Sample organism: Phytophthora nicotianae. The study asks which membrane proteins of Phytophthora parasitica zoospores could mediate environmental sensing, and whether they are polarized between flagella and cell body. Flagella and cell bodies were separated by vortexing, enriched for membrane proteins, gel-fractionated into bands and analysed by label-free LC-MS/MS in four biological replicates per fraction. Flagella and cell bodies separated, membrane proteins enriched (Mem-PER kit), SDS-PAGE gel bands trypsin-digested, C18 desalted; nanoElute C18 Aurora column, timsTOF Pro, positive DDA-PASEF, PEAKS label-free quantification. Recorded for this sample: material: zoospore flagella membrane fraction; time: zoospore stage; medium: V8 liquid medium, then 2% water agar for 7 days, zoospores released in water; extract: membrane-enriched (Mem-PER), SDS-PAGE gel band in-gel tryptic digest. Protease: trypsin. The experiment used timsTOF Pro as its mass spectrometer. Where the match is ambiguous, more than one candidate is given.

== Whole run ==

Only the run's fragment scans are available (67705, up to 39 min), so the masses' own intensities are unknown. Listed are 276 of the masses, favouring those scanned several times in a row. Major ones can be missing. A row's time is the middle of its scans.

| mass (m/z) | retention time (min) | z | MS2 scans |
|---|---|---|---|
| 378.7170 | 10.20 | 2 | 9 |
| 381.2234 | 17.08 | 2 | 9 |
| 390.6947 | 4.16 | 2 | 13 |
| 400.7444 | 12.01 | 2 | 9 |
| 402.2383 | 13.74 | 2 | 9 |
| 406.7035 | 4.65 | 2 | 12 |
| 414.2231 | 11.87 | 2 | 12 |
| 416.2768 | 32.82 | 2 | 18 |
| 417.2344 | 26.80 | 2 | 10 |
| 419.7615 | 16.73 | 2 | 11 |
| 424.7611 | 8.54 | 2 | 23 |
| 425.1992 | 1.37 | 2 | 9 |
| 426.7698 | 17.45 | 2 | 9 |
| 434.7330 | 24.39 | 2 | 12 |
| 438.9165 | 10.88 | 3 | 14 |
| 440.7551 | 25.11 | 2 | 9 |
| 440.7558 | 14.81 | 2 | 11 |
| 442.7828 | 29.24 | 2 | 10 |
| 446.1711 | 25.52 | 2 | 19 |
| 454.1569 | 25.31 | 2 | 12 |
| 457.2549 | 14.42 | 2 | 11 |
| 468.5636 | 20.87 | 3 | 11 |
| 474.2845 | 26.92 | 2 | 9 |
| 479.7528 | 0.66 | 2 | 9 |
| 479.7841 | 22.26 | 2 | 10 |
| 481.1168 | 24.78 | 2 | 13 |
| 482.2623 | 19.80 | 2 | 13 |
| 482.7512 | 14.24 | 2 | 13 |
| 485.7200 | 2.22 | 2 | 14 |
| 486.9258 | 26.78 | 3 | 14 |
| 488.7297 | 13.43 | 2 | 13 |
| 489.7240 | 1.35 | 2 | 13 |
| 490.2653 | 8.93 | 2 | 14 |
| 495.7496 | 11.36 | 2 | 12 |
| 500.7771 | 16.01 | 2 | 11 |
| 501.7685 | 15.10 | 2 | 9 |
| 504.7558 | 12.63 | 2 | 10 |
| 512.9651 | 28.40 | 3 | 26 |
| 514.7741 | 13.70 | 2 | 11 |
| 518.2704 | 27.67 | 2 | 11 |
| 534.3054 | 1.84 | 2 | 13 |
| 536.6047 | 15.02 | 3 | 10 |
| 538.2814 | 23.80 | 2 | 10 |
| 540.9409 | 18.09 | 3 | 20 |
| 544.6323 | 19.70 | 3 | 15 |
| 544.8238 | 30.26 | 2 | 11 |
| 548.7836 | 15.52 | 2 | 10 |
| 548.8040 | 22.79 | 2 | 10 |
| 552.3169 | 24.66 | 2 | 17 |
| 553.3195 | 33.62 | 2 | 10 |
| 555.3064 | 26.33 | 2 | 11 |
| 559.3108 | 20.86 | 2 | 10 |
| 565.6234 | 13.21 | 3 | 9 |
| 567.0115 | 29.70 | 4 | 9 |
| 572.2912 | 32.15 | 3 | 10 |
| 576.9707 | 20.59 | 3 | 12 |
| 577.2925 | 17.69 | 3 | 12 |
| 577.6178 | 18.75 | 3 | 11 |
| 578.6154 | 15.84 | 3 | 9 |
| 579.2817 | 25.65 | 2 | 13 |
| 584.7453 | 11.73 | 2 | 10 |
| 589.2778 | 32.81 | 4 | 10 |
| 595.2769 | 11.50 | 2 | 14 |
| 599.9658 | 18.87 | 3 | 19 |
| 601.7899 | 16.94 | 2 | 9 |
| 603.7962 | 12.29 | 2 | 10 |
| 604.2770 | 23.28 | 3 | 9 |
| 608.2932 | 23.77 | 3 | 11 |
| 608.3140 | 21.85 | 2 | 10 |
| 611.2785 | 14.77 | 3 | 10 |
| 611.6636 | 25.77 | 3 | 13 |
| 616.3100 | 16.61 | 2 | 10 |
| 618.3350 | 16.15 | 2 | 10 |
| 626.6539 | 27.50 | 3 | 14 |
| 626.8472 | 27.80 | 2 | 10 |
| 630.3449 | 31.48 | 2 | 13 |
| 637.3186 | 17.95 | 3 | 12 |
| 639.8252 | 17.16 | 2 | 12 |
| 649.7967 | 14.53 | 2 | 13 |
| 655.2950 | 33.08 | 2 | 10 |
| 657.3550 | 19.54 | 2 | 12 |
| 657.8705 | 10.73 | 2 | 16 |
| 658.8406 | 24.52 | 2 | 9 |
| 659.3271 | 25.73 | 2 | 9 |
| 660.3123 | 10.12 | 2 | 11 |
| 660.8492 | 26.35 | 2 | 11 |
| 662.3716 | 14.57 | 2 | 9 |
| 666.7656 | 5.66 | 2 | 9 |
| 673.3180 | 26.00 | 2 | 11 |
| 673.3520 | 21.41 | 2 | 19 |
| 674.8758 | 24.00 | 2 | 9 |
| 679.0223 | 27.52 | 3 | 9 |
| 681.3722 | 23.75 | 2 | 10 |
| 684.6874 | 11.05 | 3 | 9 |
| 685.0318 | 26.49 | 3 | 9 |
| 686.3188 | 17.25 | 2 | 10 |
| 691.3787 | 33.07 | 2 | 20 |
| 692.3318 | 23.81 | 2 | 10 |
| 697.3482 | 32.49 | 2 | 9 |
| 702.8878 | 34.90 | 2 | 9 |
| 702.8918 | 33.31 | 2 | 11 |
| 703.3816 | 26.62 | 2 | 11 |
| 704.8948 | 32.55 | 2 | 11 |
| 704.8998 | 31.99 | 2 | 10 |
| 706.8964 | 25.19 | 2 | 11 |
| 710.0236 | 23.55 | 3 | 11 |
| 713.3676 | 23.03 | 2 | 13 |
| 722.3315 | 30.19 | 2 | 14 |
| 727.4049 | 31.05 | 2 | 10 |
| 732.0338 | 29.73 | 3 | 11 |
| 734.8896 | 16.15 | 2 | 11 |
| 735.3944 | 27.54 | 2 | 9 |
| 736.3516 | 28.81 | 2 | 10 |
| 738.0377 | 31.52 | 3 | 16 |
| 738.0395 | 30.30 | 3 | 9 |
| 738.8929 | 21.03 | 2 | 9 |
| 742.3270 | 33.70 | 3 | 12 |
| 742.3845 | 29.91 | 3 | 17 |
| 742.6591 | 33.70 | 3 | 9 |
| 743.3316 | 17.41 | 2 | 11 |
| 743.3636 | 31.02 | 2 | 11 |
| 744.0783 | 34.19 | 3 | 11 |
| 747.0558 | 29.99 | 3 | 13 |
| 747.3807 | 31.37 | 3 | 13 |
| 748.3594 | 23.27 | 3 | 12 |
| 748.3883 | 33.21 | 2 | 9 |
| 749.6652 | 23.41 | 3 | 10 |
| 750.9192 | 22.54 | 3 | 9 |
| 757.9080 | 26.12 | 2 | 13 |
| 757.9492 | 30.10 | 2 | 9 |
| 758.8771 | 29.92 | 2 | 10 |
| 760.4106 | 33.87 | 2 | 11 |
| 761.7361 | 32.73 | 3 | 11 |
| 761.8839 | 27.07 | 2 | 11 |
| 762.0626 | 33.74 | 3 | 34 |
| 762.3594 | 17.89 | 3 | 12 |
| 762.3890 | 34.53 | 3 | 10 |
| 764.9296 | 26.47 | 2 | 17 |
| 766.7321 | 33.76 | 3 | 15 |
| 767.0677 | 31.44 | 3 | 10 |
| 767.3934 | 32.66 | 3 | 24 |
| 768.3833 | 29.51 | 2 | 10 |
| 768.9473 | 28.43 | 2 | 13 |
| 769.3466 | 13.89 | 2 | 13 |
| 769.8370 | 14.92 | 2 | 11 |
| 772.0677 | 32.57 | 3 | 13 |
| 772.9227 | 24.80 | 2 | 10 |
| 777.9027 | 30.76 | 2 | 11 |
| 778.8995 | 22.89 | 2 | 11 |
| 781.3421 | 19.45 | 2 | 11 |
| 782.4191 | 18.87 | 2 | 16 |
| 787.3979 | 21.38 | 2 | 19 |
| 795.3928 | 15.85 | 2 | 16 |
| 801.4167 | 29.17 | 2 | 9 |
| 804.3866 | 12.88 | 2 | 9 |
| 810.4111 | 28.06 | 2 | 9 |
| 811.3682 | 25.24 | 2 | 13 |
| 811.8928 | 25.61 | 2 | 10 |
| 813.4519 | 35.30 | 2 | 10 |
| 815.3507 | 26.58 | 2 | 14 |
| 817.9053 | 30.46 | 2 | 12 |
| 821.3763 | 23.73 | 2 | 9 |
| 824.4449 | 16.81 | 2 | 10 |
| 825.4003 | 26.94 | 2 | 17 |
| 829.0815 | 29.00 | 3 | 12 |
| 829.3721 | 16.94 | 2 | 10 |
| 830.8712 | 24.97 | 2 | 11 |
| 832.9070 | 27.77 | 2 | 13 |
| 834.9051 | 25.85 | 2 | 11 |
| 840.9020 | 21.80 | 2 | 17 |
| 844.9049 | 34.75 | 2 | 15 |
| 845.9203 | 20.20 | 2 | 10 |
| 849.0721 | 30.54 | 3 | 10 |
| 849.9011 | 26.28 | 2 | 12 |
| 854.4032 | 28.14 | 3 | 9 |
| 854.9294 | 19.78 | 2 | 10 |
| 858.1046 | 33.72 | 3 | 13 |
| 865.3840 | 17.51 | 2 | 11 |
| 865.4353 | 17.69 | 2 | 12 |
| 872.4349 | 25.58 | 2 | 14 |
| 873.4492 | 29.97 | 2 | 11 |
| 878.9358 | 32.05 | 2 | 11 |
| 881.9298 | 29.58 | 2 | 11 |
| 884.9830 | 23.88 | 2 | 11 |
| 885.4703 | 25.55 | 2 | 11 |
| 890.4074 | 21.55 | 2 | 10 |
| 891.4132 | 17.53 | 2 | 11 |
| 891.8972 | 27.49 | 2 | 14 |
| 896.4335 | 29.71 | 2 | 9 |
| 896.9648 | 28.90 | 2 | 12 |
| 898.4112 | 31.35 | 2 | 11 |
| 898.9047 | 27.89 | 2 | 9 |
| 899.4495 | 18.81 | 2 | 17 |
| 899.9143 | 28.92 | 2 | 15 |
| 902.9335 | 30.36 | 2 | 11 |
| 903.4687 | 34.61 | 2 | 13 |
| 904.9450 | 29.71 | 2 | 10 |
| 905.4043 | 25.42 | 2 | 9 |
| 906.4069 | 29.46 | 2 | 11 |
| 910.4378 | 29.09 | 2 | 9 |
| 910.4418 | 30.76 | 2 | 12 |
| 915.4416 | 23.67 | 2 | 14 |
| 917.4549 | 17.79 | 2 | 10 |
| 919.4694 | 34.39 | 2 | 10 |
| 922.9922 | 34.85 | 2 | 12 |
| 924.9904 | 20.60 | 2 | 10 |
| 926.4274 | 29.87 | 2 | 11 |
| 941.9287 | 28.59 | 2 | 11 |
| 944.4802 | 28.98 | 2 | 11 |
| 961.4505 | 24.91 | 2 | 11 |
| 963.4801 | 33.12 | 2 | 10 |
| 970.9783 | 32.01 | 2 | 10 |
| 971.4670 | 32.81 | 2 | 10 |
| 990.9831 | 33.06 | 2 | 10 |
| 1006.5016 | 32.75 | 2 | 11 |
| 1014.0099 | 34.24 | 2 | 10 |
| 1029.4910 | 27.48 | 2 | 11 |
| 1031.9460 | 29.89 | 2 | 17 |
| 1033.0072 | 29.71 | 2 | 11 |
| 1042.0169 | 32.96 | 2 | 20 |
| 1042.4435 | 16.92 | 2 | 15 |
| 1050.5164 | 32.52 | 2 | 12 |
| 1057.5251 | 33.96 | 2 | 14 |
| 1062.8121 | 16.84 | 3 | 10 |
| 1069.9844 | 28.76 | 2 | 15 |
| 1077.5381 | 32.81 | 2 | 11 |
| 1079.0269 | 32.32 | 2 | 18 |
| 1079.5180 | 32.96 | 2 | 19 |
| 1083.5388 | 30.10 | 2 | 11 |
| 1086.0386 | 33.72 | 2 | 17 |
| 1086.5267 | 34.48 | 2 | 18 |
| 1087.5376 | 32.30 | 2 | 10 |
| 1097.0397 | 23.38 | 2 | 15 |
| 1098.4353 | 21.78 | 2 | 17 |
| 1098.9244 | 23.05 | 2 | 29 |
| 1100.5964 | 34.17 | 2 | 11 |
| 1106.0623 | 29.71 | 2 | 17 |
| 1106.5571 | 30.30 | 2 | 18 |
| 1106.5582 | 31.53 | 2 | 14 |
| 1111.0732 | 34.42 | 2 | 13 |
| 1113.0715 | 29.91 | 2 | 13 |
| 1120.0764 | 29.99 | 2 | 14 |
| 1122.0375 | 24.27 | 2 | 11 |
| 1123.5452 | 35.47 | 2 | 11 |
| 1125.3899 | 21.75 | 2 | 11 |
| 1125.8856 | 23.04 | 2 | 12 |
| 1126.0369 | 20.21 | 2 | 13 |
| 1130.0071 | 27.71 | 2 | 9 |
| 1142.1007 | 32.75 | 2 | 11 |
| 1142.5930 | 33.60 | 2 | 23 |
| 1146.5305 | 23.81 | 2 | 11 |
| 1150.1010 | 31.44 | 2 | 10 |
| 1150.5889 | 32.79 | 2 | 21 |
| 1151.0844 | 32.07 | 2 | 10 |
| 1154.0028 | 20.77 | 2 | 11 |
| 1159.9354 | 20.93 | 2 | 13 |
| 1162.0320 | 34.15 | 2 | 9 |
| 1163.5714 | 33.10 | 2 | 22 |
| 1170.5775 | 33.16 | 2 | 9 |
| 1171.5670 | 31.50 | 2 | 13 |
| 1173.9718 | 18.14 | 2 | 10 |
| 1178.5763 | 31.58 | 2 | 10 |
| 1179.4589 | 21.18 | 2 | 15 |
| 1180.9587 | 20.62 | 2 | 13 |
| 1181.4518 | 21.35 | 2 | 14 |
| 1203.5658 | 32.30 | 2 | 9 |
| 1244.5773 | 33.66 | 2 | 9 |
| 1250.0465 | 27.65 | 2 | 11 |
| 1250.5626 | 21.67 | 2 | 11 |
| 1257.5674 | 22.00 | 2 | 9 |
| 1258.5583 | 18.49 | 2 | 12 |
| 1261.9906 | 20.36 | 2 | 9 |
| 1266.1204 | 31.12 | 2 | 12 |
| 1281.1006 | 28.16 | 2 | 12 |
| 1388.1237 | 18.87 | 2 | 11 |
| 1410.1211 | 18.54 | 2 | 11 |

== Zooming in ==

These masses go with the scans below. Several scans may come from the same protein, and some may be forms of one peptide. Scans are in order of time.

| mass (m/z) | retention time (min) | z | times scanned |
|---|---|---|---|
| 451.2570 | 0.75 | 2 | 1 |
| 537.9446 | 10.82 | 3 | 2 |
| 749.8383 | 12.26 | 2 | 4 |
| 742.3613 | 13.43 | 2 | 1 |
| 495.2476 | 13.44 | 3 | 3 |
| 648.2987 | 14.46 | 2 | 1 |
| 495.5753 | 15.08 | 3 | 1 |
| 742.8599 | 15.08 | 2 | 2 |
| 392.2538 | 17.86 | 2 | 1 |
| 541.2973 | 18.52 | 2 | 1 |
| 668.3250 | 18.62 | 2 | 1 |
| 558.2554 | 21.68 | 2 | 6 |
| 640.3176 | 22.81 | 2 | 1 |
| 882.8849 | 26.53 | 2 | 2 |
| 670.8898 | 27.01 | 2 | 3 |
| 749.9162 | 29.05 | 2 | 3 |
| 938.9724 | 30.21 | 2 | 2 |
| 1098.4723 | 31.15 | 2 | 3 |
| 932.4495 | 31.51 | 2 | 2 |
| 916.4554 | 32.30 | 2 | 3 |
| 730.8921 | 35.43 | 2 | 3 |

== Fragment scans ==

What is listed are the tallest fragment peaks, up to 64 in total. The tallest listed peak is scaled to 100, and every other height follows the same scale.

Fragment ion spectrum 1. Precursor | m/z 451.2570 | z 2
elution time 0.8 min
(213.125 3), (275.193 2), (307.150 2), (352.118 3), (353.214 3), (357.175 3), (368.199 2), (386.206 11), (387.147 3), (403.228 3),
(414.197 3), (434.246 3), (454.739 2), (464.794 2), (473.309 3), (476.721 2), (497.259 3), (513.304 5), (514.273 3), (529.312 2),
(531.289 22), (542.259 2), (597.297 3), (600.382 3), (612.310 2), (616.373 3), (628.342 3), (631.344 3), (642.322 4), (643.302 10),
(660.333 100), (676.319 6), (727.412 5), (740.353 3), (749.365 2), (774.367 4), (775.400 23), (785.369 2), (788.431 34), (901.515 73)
Annotation: y3 = 403.228, y4 = 531.289, y5 = 660.333, y6 = 788.431, b5 = 628.342, b6 = 727.412, y3-17 = 386.206, y5-18 = 642.322, y5-17 = 643.302, b3-18 = 353.214, parent = 901.515
Leading candidate: LKEQEVR, 0.98

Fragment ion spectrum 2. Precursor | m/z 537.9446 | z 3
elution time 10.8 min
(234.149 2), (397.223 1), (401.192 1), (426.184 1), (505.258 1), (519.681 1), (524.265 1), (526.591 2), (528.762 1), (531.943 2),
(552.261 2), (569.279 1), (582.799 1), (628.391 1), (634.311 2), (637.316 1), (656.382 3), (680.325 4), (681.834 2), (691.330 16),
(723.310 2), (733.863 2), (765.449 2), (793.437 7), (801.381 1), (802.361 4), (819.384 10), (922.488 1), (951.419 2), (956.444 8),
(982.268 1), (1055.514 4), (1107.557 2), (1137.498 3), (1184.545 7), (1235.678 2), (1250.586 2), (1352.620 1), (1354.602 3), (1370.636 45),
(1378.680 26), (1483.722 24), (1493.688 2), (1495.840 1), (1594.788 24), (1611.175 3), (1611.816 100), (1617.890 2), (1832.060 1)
Annotation: y2 = 234.149, y5 = 505.258, y6 = 634.311, y7 = 691.330, y8 = 819.384, y9 = 956.444, y10 = 1055.514, y11 = 1184.545, y12 = 1370.636, y13 = 1483.722, b5 = 656.382, b6 = 793.437, b6^2+ = 397.223, b9 = 1107.557, b10^2+ = 582.799, b12 = 1378.680, y8-18 = 801.381, y8-17 = 802.361, y8-18^2+ = 401.192, y12-18 = 1352.620, y13-17^2+ = 733.863, parent-18^3+ = 531.943, parent = 1611.816, WEVH internal = 552.261
Leading candidate: KIWEVHQGEGVDSK, 0.99

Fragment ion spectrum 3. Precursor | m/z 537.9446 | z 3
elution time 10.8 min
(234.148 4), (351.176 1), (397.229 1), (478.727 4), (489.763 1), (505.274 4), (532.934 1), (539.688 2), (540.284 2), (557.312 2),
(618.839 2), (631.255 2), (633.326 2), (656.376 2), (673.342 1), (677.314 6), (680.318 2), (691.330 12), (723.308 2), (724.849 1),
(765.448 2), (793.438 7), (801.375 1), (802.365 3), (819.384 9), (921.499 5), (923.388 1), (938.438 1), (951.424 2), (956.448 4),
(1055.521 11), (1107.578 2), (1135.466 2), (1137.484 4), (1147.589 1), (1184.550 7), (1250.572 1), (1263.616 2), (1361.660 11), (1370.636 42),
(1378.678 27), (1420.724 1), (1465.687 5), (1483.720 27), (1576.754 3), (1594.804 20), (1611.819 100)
Same precursor as scan 2 and at about the same time. Recurring here: that scan's y2, y7, y8, y9, y10, y11, y12 and y13.
Annotation: y2 = 234.148, y7 = 691.330, y8 = 819.384, y9 = 956.448, y9^2+ = 478.727, y10 = 1055.521, y11 = 1184.550, y12 = 1370.636, y13 = 1483.720, b4 = 557.312, b5 = 656.376, b6 = 793.438, b6^2+ = 397.229, b7 = 921.499, b8^2+ = 489.763, b9 = 1107.578, b12 = 1378.678, b13 = 1465.687, y8-18 = 801.375, y8-17 = 802.365, y9-18 = 938.438, y12-17^2+ = 677.314, b4-17 = 540.284, b12-17 = 1361.660, b13-17^2+ = 724.849, a6 = 765.448, parent = 1611.819
Leading candidate: KIWEVHQGEGVDSK, 0.99

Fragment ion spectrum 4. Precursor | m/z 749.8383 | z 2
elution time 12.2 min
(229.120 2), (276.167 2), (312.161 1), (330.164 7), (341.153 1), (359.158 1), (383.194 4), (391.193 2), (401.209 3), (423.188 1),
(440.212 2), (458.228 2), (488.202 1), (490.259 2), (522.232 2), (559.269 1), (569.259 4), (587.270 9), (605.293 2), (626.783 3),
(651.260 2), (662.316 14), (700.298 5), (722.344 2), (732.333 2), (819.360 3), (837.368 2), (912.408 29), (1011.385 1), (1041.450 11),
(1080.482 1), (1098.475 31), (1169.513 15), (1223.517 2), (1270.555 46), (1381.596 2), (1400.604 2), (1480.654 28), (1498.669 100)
Annotation: y2 = 276.167, y3 = 391.193, y4 = 490.259, y5 = 605.293, y6 = 662.316, y8 = 912.408, y9 = 1041.450, y10 = 1098.475, y11 = 1169.513, y12 = 1270.555, y13^2+ = 700.298, b2 = 229.120, b3 = 330.164, b4 = 401.209, b5 = 458.228, b6 = 587.270, b8 = 837.368, b12 = 1223.517, y12-18^2+ = 626.783, y13-18 = 1381.596, b3-18 = 312.161, b4-18 = 383.194, b5-18 = 440.212, b6-18 = 569.259, b7-18 = 732.333, b8-18 = 819.360, parent = 1498.669, ETAG internal = 359.158
Leading candidate: VETAGEYSGDVDTR, 0.99

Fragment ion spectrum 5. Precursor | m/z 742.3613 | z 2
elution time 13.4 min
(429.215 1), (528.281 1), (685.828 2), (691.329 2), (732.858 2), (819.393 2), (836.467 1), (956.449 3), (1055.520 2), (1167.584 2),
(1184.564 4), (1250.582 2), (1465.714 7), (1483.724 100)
Compared with scan 2, this peptide measures about 128.10 Da lighter. Shared peaks include scan 2's y7, y8, y9, y10 and y11. Moved by the same mass: scan 2's b5 to 528.281 (b4 here), b12 to 1250.582 (b11 here).
Annotation: y7 = 691.329, y8 = 819.393, y9 = 956.449, y10 = 1055.520, y11 = 1184.564, y12^2+ = 685.828, b3 = 429.215, b4 = 528.281, b11 = 1250.582, parent = 1483.724
Leading candidate: IWEVHQGEGVDSK, 0.90

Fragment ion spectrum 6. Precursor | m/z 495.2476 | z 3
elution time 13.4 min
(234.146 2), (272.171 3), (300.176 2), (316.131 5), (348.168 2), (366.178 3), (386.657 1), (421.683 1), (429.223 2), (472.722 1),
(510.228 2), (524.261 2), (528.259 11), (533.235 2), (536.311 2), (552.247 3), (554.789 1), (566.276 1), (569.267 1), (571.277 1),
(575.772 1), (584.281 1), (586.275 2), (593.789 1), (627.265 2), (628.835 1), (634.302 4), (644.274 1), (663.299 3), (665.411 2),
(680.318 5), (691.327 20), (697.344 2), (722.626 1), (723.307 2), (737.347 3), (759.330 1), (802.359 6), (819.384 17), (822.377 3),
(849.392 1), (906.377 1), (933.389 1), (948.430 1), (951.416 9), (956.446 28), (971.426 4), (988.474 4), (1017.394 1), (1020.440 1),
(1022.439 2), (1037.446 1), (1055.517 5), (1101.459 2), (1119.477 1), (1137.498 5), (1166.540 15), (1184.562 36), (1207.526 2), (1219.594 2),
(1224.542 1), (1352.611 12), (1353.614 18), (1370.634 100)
The same neutral mass as scan 5, in a different charge state and at about the same time. Shared peaks include that scan's y7, y8, y9, y10 and y11.
Annotation: y2 = 234.146, y6 = 634.302, y7 = 691.327, y8 = 819.384, y9 = 956.446, y10 = 1055.517, y10^2+ = 528.259, y11 = 1184.562, y12 = 1370.634, b2 = 300.176, y8-17 = 802.359, y11-18 = 1166.540, y12-18 = 1352.611, y12-17 = 1353.614, b9-17^2+ = 510.228, a2 = 272.171, WE internal = 316.131, EVH-18 internal = 348.168, EVH internal = 366.178
Leading candidate: IWEVHQGEGVDSK, 0.99

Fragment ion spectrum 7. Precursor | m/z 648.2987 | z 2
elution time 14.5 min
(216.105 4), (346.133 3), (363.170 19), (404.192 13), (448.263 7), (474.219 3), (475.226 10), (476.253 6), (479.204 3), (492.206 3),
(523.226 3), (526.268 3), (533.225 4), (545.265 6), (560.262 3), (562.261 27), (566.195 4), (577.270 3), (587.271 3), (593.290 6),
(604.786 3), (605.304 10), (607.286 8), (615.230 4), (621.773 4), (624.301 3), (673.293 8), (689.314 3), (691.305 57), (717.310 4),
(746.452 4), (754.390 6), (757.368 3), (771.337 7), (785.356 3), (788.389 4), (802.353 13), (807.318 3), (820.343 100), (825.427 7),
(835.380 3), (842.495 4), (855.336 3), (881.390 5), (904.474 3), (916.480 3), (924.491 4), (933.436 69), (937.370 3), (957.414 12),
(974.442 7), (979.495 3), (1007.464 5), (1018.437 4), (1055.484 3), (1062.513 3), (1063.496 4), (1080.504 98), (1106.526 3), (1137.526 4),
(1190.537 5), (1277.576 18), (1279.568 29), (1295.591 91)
Annotation: y4 = 404.192, y5 = 475.226, y6 = 562.261, y7 = 691.305, y8 = 820.343, y9 = 933.436, y10 = 1080.504, y11^2+ = 604.786, b3 = 363.170, b4 = 476.253, b5 = 605.304, y7-18 = 673.293, y11-18 = 1190.537, b6-17 = 717.310, parent = 1295.591
Leading candidate: SQFLEESAGGDR, 0.99

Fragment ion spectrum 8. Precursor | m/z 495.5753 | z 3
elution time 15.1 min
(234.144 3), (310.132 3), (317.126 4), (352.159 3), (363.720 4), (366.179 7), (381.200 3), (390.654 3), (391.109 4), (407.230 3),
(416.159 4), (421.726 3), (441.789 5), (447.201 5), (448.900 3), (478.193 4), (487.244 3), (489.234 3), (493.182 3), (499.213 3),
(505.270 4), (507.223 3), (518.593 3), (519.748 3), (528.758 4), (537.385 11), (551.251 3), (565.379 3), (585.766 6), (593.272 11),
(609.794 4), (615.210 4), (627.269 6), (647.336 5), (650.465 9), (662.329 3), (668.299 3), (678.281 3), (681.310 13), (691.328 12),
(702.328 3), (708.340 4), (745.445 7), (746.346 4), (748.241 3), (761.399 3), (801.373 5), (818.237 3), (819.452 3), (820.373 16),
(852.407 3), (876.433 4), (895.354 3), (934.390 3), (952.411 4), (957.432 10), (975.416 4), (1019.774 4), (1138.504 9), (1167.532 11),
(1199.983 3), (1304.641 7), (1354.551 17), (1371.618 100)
Relative to scan 6, this peptide measures about 0.98 Da heavier. Recurring here: that scan's y2 and y7. Shifted by that mass, divided by the ion's charge: scan 6's y8 to 820.373, y9 to 957.432, y10^2+ to 528.758, y12 to 1371.618.
Annotation: y2 = 234.144, y5 = 505.270, y7 = 691.328, y8 = 820.373, y9 = 957.432, y10^2+ = 528.758, y11^2+ = 593.272, y12 = 1371.618, y5-18 = 487.244, y10-18^2+ = 519.748, y11-18 = 1167.532, b5-18 = 647.336, EVH internal = 366.179
Leading candidate: IWEVHQ[Deamidated]GEGVDSK, 0.99

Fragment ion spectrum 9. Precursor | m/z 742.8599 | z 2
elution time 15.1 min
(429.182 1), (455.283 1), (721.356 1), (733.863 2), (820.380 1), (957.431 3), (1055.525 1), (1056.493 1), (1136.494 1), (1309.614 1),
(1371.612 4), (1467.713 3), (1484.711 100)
The same neutral mass as scan 8, at another charge and at about the same time. Shared peaks include scan 8's y8, y9 and y12.
Annotation: y8 = 820.380, y9 = 957.431, y10 = 1056.493, y12 = 1371.612, parent-18^2+ = 733.863, parent = 1484.711
Leading candidate: IWEVHQ[Deamidated]GEGVDSK, 0.60; something unlisted, 0.40

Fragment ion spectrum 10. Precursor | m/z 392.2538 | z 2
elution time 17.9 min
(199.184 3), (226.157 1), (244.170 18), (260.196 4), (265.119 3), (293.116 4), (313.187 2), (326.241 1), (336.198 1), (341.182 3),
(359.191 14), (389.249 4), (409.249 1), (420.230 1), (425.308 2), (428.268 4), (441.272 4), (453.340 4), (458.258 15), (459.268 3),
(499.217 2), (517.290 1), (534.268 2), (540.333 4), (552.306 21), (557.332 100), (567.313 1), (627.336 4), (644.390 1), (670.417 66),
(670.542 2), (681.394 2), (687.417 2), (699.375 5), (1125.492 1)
Annotation: y2 = 244.170, y3 = 359.191, y4 = 458.258, y5 = 557.332, y6 = 670.417, b3 = 326.241, b4 = 425.308, b5 = 540.333, y3-18 = 341.182, a2 = 199.184
Leading candidate: LLVVDPK, 0.99

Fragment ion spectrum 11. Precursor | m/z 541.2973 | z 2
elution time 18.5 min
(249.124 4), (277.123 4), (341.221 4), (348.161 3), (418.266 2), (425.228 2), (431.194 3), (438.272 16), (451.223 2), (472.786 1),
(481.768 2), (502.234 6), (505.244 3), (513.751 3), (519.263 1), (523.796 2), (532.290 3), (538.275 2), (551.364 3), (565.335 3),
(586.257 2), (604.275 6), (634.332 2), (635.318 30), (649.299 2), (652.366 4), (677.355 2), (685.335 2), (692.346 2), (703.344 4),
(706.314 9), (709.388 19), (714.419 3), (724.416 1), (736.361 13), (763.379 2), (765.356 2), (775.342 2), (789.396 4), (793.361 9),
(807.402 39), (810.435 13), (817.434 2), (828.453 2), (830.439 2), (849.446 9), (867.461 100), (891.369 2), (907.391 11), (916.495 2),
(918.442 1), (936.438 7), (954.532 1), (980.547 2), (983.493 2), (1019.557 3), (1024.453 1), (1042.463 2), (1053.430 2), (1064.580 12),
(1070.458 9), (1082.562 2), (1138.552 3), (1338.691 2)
Annotation: y4 = 418.266, y5 = 565.335, y6 = 652.366, y7 = 709.388, y8 = 810.435, y9 = 867.461, y10 = 980.547, y9-18 = 849.446, y9-18^2+ = 425.228, y10-18^2+ = 481.768, parent-18^2+ = 532.290
Leading candidate: TLGTGSFATVK, 0.99
Probably mixed in: REDTFGSNYIPPPK [z=3] - y3 = 341.221, y4 = 438.272, b6 = 706.314, y6 = 714.419, b8 = 907.391, b9 = 1070.458

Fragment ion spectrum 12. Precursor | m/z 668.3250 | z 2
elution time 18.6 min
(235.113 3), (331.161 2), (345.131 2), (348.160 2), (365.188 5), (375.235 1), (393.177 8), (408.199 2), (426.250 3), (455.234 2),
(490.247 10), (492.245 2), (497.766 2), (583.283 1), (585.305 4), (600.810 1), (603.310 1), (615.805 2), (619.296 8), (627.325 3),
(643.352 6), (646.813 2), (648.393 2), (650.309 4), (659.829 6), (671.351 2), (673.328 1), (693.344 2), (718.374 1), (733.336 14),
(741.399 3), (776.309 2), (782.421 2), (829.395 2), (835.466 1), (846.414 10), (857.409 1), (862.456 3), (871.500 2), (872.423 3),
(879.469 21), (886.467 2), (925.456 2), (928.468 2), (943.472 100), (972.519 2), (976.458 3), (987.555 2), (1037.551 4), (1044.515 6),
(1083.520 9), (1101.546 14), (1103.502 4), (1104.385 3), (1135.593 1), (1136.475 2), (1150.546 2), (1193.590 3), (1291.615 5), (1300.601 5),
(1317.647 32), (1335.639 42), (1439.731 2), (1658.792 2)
Annotation: y4 = 490.247, y5 = 619.296, y6 = 733.336, y8 = 943.472, y9 = 1044.515, y10 = 1101.546, b2 = 235.113, b4 = 393.177, b6 = 603.310, b8 = 846.414, y4-64 = 426.250, y7-64 = 782.421, y7-17 = 829.395, y8-64 = 879.469, y10-18 = 1083.520, y11-18^2+ = 615.805, b6-18 = 585.305, b9-18 = 925.456, parent = 1335.639
Leading candidate: SFGTPLNEPAM[Oxidation]R, 0.95

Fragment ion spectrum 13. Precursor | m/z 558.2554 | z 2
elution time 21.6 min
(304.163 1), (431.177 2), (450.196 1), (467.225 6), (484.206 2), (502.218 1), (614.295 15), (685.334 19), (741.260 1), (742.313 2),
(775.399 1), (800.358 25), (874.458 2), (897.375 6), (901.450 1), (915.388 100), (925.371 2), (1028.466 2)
Annotation: y2 = 304.163, y3 = 467.225, y4 = 614.295, y5 = 685.334, y6 = 800.358, y7 = 915.388, y8 = 1028.466, b4 = 431.177, b5 = 502.218, y3-17 = 450.196, y7-18 = 897.375, b5-18 = 484.206
Leading candidate: SIDDAFYER, 0.99

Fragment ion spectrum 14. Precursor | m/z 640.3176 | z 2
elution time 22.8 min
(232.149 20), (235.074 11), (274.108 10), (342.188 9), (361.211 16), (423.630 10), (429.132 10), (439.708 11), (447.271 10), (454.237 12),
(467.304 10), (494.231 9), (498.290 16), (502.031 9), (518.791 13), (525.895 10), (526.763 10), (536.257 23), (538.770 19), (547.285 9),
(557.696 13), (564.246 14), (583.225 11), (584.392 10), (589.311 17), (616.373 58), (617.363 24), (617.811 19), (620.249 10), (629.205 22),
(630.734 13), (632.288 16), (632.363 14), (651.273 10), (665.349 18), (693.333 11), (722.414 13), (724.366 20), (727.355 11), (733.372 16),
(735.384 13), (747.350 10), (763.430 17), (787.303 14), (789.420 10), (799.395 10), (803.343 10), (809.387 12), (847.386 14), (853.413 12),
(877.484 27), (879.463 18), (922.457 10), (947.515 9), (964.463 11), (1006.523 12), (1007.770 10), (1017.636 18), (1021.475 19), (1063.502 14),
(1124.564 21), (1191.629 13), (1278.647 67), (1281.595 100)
Annotation: y3 = 361.211, y6 = 616.373, y7 = 763.430, y8 = 877.484, y9 = 1006.523, y10^2+ = 547.285, b3 = 274.108, y10-17^2+ = 538.770
Leading candidate: ADSENFGVVDVK, 0.99

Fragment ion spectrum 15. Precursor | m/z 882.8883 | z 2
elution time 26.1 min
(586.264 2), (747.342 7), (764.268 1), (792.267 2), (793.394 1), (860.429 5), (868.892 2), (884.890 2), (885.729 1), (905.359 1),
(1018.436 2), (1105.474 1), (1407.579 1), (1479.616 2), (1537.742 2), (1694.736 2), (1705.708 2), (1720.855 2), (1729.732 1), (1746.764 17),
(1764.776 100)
Annotation: none
Leading candidate: unidentified

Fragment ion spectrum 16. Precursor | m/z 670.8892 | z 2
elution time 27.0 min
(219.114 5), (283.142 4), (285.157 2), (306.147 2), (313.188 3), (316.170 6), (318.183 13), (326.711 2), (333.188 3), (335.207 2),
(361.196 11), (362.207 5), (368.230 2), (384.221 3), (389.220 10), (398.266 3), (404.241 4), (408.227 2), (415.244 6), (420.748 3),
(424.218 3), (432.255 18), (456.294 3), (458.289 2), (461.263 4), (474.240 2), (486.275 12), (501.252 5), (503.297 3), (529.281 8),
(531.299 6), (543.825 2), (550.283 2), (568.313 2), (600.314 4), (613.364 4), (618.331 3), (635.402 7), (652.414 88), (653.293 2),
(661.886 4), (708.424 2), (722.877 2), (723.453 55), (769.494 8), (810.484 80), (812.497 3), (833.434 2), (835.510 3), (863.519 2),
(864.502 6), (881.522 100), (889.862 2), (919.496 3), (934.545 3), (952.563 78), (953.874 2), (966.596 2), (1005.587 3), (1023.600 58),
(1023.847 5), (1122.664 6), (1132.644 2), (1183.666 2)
Annotation: y4 = 456.294, y6 = 652.414, y7 = 723.453, y8 = 810.484, y9 = 881.522, y10 = 952.563, y11 = 1023.600, y12 = 1122.664, b2 = 219.114, b3 = 318.183, b4 = 389.220, b6 = 531.299, b7 = 618.331, y3-17 = 368.230, y9-18 = 863.519, y9-17 = 864.502, y9-18^2+ = 432.255, y10-18 = 934.545, y11-18 = 1005.587, y11-18^2+ = 503.297, b7-18 = 600.314, parent-18^2+ = 661.886, VAAA internal = 313.188
Leading candidate: AFVAAASAPVAPIR, 0.99

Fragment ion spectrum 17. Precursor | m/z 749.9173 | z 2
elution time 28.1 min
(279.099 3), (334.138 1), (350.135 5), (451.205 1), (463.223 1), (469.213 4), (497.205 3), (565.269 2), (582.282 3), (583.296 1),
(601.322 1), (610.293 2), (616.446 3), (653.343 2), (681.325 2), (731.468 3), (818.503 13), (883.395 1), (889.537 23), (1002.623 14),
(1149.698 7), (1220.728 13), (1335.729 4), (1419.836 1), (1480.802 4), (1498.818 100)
Annotation: none
Leading candidate: not identified

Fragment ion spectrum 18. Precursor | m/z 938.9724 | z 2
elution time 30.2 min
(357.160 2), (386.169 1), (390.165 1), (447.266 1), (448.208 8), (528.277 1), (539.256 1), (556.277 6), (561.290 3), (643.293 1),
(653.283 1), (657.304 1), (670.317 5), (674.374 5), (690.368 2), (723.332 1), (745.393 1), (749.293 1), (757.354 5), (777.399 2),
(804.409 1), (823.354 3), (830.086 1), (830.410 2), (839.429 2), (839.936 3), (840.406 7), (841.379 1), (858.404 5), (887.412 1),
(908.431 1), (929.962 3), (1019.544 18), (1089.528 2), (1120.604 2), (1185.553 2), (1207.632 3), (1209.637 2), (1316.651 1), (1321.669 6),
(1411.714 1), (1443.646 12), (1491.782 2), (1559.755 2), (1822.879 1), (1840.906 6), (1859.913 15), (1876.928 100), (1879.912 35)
Annotation: none
Leading candidate: not identified

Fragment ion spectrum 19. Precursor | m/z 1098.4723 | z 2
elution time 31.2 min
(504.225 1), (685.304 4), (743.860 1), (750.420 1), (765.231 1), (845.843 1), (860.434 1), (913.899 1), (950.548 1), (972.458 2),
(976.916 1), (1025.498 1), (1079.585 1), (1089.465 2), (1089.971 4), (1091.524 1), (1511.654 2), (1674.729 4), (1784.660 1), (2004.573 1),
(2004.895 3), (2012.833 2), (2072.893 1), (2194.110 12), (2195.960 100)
Annotation: y13 = 1511.654, y14 = 1674.729, y16^2+ = 976.916, parent-18^2+ = 1089.465, parent-17^2+ = 1089.971
Leading candidate: SGVYDYPSPYWDC[Carbamidomethyl]VSDSAK, 0.60; something unlisted, 0.40

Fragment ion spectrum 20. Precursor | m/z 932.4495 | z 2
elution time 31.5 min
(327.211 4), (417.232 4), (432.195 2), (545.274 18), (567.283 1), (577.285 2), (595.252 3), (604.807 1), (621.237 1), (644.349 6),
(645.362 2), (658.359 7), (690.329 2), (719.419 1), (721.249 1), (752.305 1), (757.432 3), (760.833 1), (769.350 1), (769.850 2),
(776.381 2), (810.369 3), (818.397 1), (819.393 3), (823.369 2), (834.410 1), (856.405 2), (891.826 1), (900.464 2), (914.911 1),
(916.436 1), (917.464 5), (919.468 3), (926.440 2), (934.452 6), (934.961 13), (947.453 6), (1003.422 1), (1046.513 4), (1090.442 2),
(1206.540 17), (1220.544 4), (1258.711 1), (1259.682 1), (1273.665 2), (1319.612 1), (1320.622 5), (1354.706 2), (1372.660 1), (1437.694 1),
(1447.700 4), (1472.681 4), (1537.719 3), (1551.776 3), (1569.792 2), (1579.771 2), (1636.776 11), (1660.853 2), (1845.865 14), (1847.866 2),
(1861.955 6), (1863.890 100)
Annotation: y5 = 644.349, y6 = 757.432, y7 = 917.464, y8 = 1046.513, y9 = 1206.540, y11 = 1537.719, y11^2+ = 769.350, y12 = 1636.776, b4 = 545.274, b5 = 658.359, b6 = 818.397, b9 = 1220.544, b10 = 1319.612, y9-17^2+ = 595.252, y11-17^2+ = 760.833, y12-17^2+ = 810.369, b8-17 = 1090.442, parent = 1863.890, W[Dioxidation]IC[Carbamidomethyl]E internal = 621.237
Leading candidate: NLVW[Dioxidation]IC[Carbamidomethyl]EC[Carbamidomethyl]IVQNQR, 0.90

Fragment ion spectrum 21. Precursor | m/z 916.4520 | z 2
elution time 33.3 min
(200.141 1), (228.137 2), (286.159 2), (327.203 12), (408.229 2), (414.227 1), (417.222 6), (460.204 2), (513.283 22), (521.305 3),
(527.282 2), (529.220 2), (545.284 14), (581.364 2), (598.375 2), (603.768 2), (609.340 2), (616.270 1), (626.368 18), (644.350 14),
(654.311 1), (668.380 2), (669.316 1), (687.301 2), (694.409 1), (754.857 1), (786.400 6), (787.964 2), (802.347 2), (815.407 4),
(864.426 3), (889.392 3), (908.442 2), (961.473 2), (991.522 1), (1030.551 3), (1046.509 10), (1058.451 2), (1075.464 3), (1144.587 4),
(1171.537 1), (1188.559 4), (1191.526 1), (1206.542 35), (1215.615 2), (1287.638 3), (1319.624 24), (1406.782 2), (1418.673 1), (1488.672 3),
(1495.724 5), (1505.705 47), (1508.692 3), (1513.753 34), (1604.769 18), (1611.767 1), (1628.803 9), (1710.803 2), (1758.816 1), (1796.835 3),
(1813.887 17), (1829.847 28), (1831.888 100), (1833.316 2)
Compared with scan 20, this peptide measures about 31.99 Da lighter. The peaks in common include scan 20's y5, y8 and y9. Shifted by that mass: scan 20's b4 to 513.283, b5 to 626.368, b6 to 786.400, b9 to 1188.559, b10 to 1287.638.
Annotation: y3 = 417.222, y4 = 545.284, y5 = 644.350, y8 = 1046.509, y9 = 1206.542, y9^2+ = 603.768, y10 = 1319.624, y11 = 1505.705, y12 = 1604.769, b2 = 228.137, b3 = 327.203, b4 = 513.283, b5 = 626.368, b6 = 786.400, b8 = 1075.464, b9 = 1188.559, b10 = 1287.638, y11-17 = 1488.672, b5-17 = 609.340, b8-17 = 1058.451, b9-17 = 1171.537, a2 = 200.141, a5 = 598.375, WIC[Carbamidomethyl] internal = 460.204
Leading candidate: NLVWIC[Carbamidomethyl]EC[Carbamidomethyl]IVQNQR, 0.99

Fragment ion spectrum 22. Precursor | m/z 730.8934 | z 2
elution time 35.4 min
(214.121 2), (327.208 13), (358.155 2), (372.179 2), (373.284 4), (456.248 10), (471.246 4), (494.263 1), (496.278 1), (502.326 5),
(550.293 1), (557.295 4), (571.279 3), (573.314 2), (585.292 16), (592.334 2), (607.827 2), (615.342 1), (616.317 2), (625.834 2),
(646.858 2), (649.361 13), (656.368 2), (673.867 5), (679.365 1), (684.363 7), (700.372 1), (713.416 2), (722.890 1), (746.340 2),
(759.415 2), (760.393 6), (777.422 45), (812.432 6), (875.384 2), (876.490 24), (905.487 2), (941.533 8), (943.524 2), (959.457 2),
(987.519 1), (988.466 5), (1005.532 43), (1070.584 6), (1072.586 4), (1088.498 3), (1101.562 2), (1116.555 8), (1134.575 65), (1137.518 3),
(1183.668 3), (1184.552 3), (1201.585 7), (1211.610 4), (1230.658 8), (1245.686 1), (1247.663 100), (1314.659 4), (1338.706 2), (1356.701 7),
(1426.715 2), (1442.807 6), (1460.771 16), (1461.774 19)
Annotation: y3 = 373.284, y4 = 502.326, y5 = 649.361, y6 = 777.422, y7 = 876.490, y8 = 1005.532, y9 = 1134.575, y10 = 1247.663, y11^2+ = 673.867, b2 = 214.121, b3 = 327.208, b4 = 456.248, b5 = 585.292, b6 = 684.363, b8 = 959.457, b9 = 1088.498, b10 = 1201.585, b11 = 1314.659, y6-18 = 759.415, y6-17 = 760.393, y8-64 = 941.533, y8-18 = 987.519, y8-18^2+ = 494.263, y9-64 = 1070.584, y9-18 = 1116.555, y10-64 = 1183.668, b10-17 = 1184.552, a5 = 557.295, a6 = 656.368, parent = 1460.771, LEE internal = 372.179, VLEE internal = 471.246, parent 13C = 1461.774
Leading candidate: NVLEEVQM[Oxidation]ELIK, 0.99

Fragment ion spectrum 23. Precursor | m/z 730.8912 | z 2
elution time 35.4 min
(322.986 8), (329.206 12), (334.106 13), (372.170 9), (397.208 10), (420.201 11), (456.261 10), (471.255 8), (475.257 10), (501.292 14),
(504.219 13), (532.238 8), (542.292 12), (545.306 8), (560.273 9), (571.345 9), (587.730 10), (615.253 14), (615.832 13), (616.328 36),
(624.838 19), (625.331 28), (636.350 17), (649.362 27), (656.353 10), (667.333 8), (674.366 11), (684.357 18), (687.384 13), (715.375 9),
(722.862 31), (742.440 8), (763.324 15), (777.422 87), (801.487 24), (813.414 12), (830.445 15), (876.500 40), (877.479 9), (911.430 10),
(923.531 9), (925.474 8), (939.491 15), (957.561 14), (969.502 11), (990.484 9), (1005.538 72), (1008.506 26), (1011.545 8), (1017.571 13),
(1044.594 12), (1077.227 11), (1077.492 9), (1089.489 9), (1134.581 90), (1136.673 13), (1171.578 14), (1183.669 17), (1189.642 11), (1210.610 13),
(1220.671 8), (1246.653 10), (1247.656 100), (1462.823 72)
The same precursor as scan 22 and at about the same time. Recurring here: that scan's b6, y5, y6, y7, y8, y9 and y10.
Annotation: y5 = 649.362, y6 = 777.422, y7 = 876.500, y8 = 1005.538, y9 = 1134.581, y10 = 1247.656, b6 = 684.357, y10-64 = 1183.669, y10-17^2+ = 615.832, b6-17 = 667.333, EVQM[Oxidation] internal = 504.219
Leading candidate: NVLEEVQM[Oxidation]ELIK, 0.99

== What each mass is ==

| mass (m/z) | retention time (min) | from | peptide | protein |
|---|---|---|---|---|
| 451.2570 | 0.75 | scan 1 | LKEQEVR | H-or Na-translocating F-type (A0A0W8C574) |
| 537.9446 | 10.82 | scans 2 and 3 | KIWEVHQGEGVDSK | H-or Na-translocating F-type (A0A0W8C574) |
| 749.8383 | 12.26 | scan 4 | VETAGEYSGDVDTR | Transmembrane protein (W2LSV0) |
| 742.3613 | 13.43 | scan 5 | IWEVHQGEGVDSK | H-or Na-translocating F-type (A0A0W8C574) |
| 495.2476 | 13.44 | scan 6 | IWEVHQGEGVDSK | H-or Na-translocating F-type (A0A0W8C574) |
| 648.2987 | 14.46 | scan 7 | SQFLEESAGGDR | H-or Na-translocating F-type (A0A0W8C574) |
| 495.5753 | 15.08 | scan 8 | IWEVHQ[Deamidated]GEGVDSK | H-or Na-translocating F-type (A0A0W8C574) |
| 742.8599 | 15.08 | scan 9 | IWEVHQ[Deamidated]GEGVDSK (uncertain) | H-or Na-translocating F-type (A0A0W8C574), if the peptide is right |
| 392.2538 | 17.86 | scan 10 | LLVVDPK | CAMK/CAMK1 protein kinase (W2J829) |
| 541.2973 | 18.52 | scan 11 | TLGTGSFATVK | CAMK/CAMK1 protein kinase (W2J829) |
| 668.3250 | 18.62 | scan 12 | SFGTPLNEPAM[Oxidation]R | H-or Na-translocating F-type (A0A0W8C574) |
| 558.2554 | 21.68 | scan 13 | SIDDAFYER | H-or Na-translocating F-type (A0A0W8C574) |
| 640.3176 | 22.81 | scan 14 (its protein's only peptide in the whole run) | ADSENFGVVDVK | Serine/threonine-protein phosphatase 2A catalytic subunit B (A0A0W8DMD7) (rests on one peptide) |
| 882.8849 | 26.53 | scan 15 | unlabelled | - |
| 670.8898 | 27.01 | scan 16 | AFVAAASAPVAPIR | Transmembrane protein (W2LSV0) |
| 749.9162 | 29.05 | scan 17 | unlabelled | - |
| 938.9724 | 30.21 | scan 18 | unlabelled | - |
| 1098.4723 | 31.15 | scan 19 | SGVYDYPSPYWDC[Carbamidomethyl]VSDSAK (uncertain) | CAMK/CAMK1 protein kinase (W2J829), if the peptide is right |
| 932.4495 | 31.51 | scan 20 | NLVW[Dioxidation]IC[Carbamidomethyl]EC[Carbamidomethyl]IVQNQR | H-or Na-translocating F-type (A0A0W8C574) |
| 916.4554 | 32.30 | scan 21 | NLVWIC[Carbamidomethyl]EC[Carbamidomethyl]IVQNQR | H-or Na-translocating F-type (A0A0W8C574) |
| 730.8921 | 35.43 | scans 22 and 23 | NVLEEVQM[Oxidation]ELIK | H-or Na-translocating F-type (A0A0W8C574) |

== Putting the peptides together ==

- Scans 1, 2, 3, 5, 6, 7, 8, 12, 13, 20, 21, 22 and 23: 8 peptides of H-or Na-translocating F-type (AM587_10006155, A0A0W8C574). These scans cover residues 174-185, 194-205, 250-261, 304-326 and 350-370 of its 742 residues. Scan 9 may belong here too.
- Scans 4 and 16: 2 peptides of Transmembrane protein (L917_02726, W2LSV0). These scans cover residues 230-243 and 277-290 of its 320 residues.
- Scans 10 and 11: 2 peptides of CAMK/CAMK1 protein kinase (AM587_10013015, W2J829). These scans cover residues 26-36 and 258-264 of its 366 residues. Scan 19 may belong here too.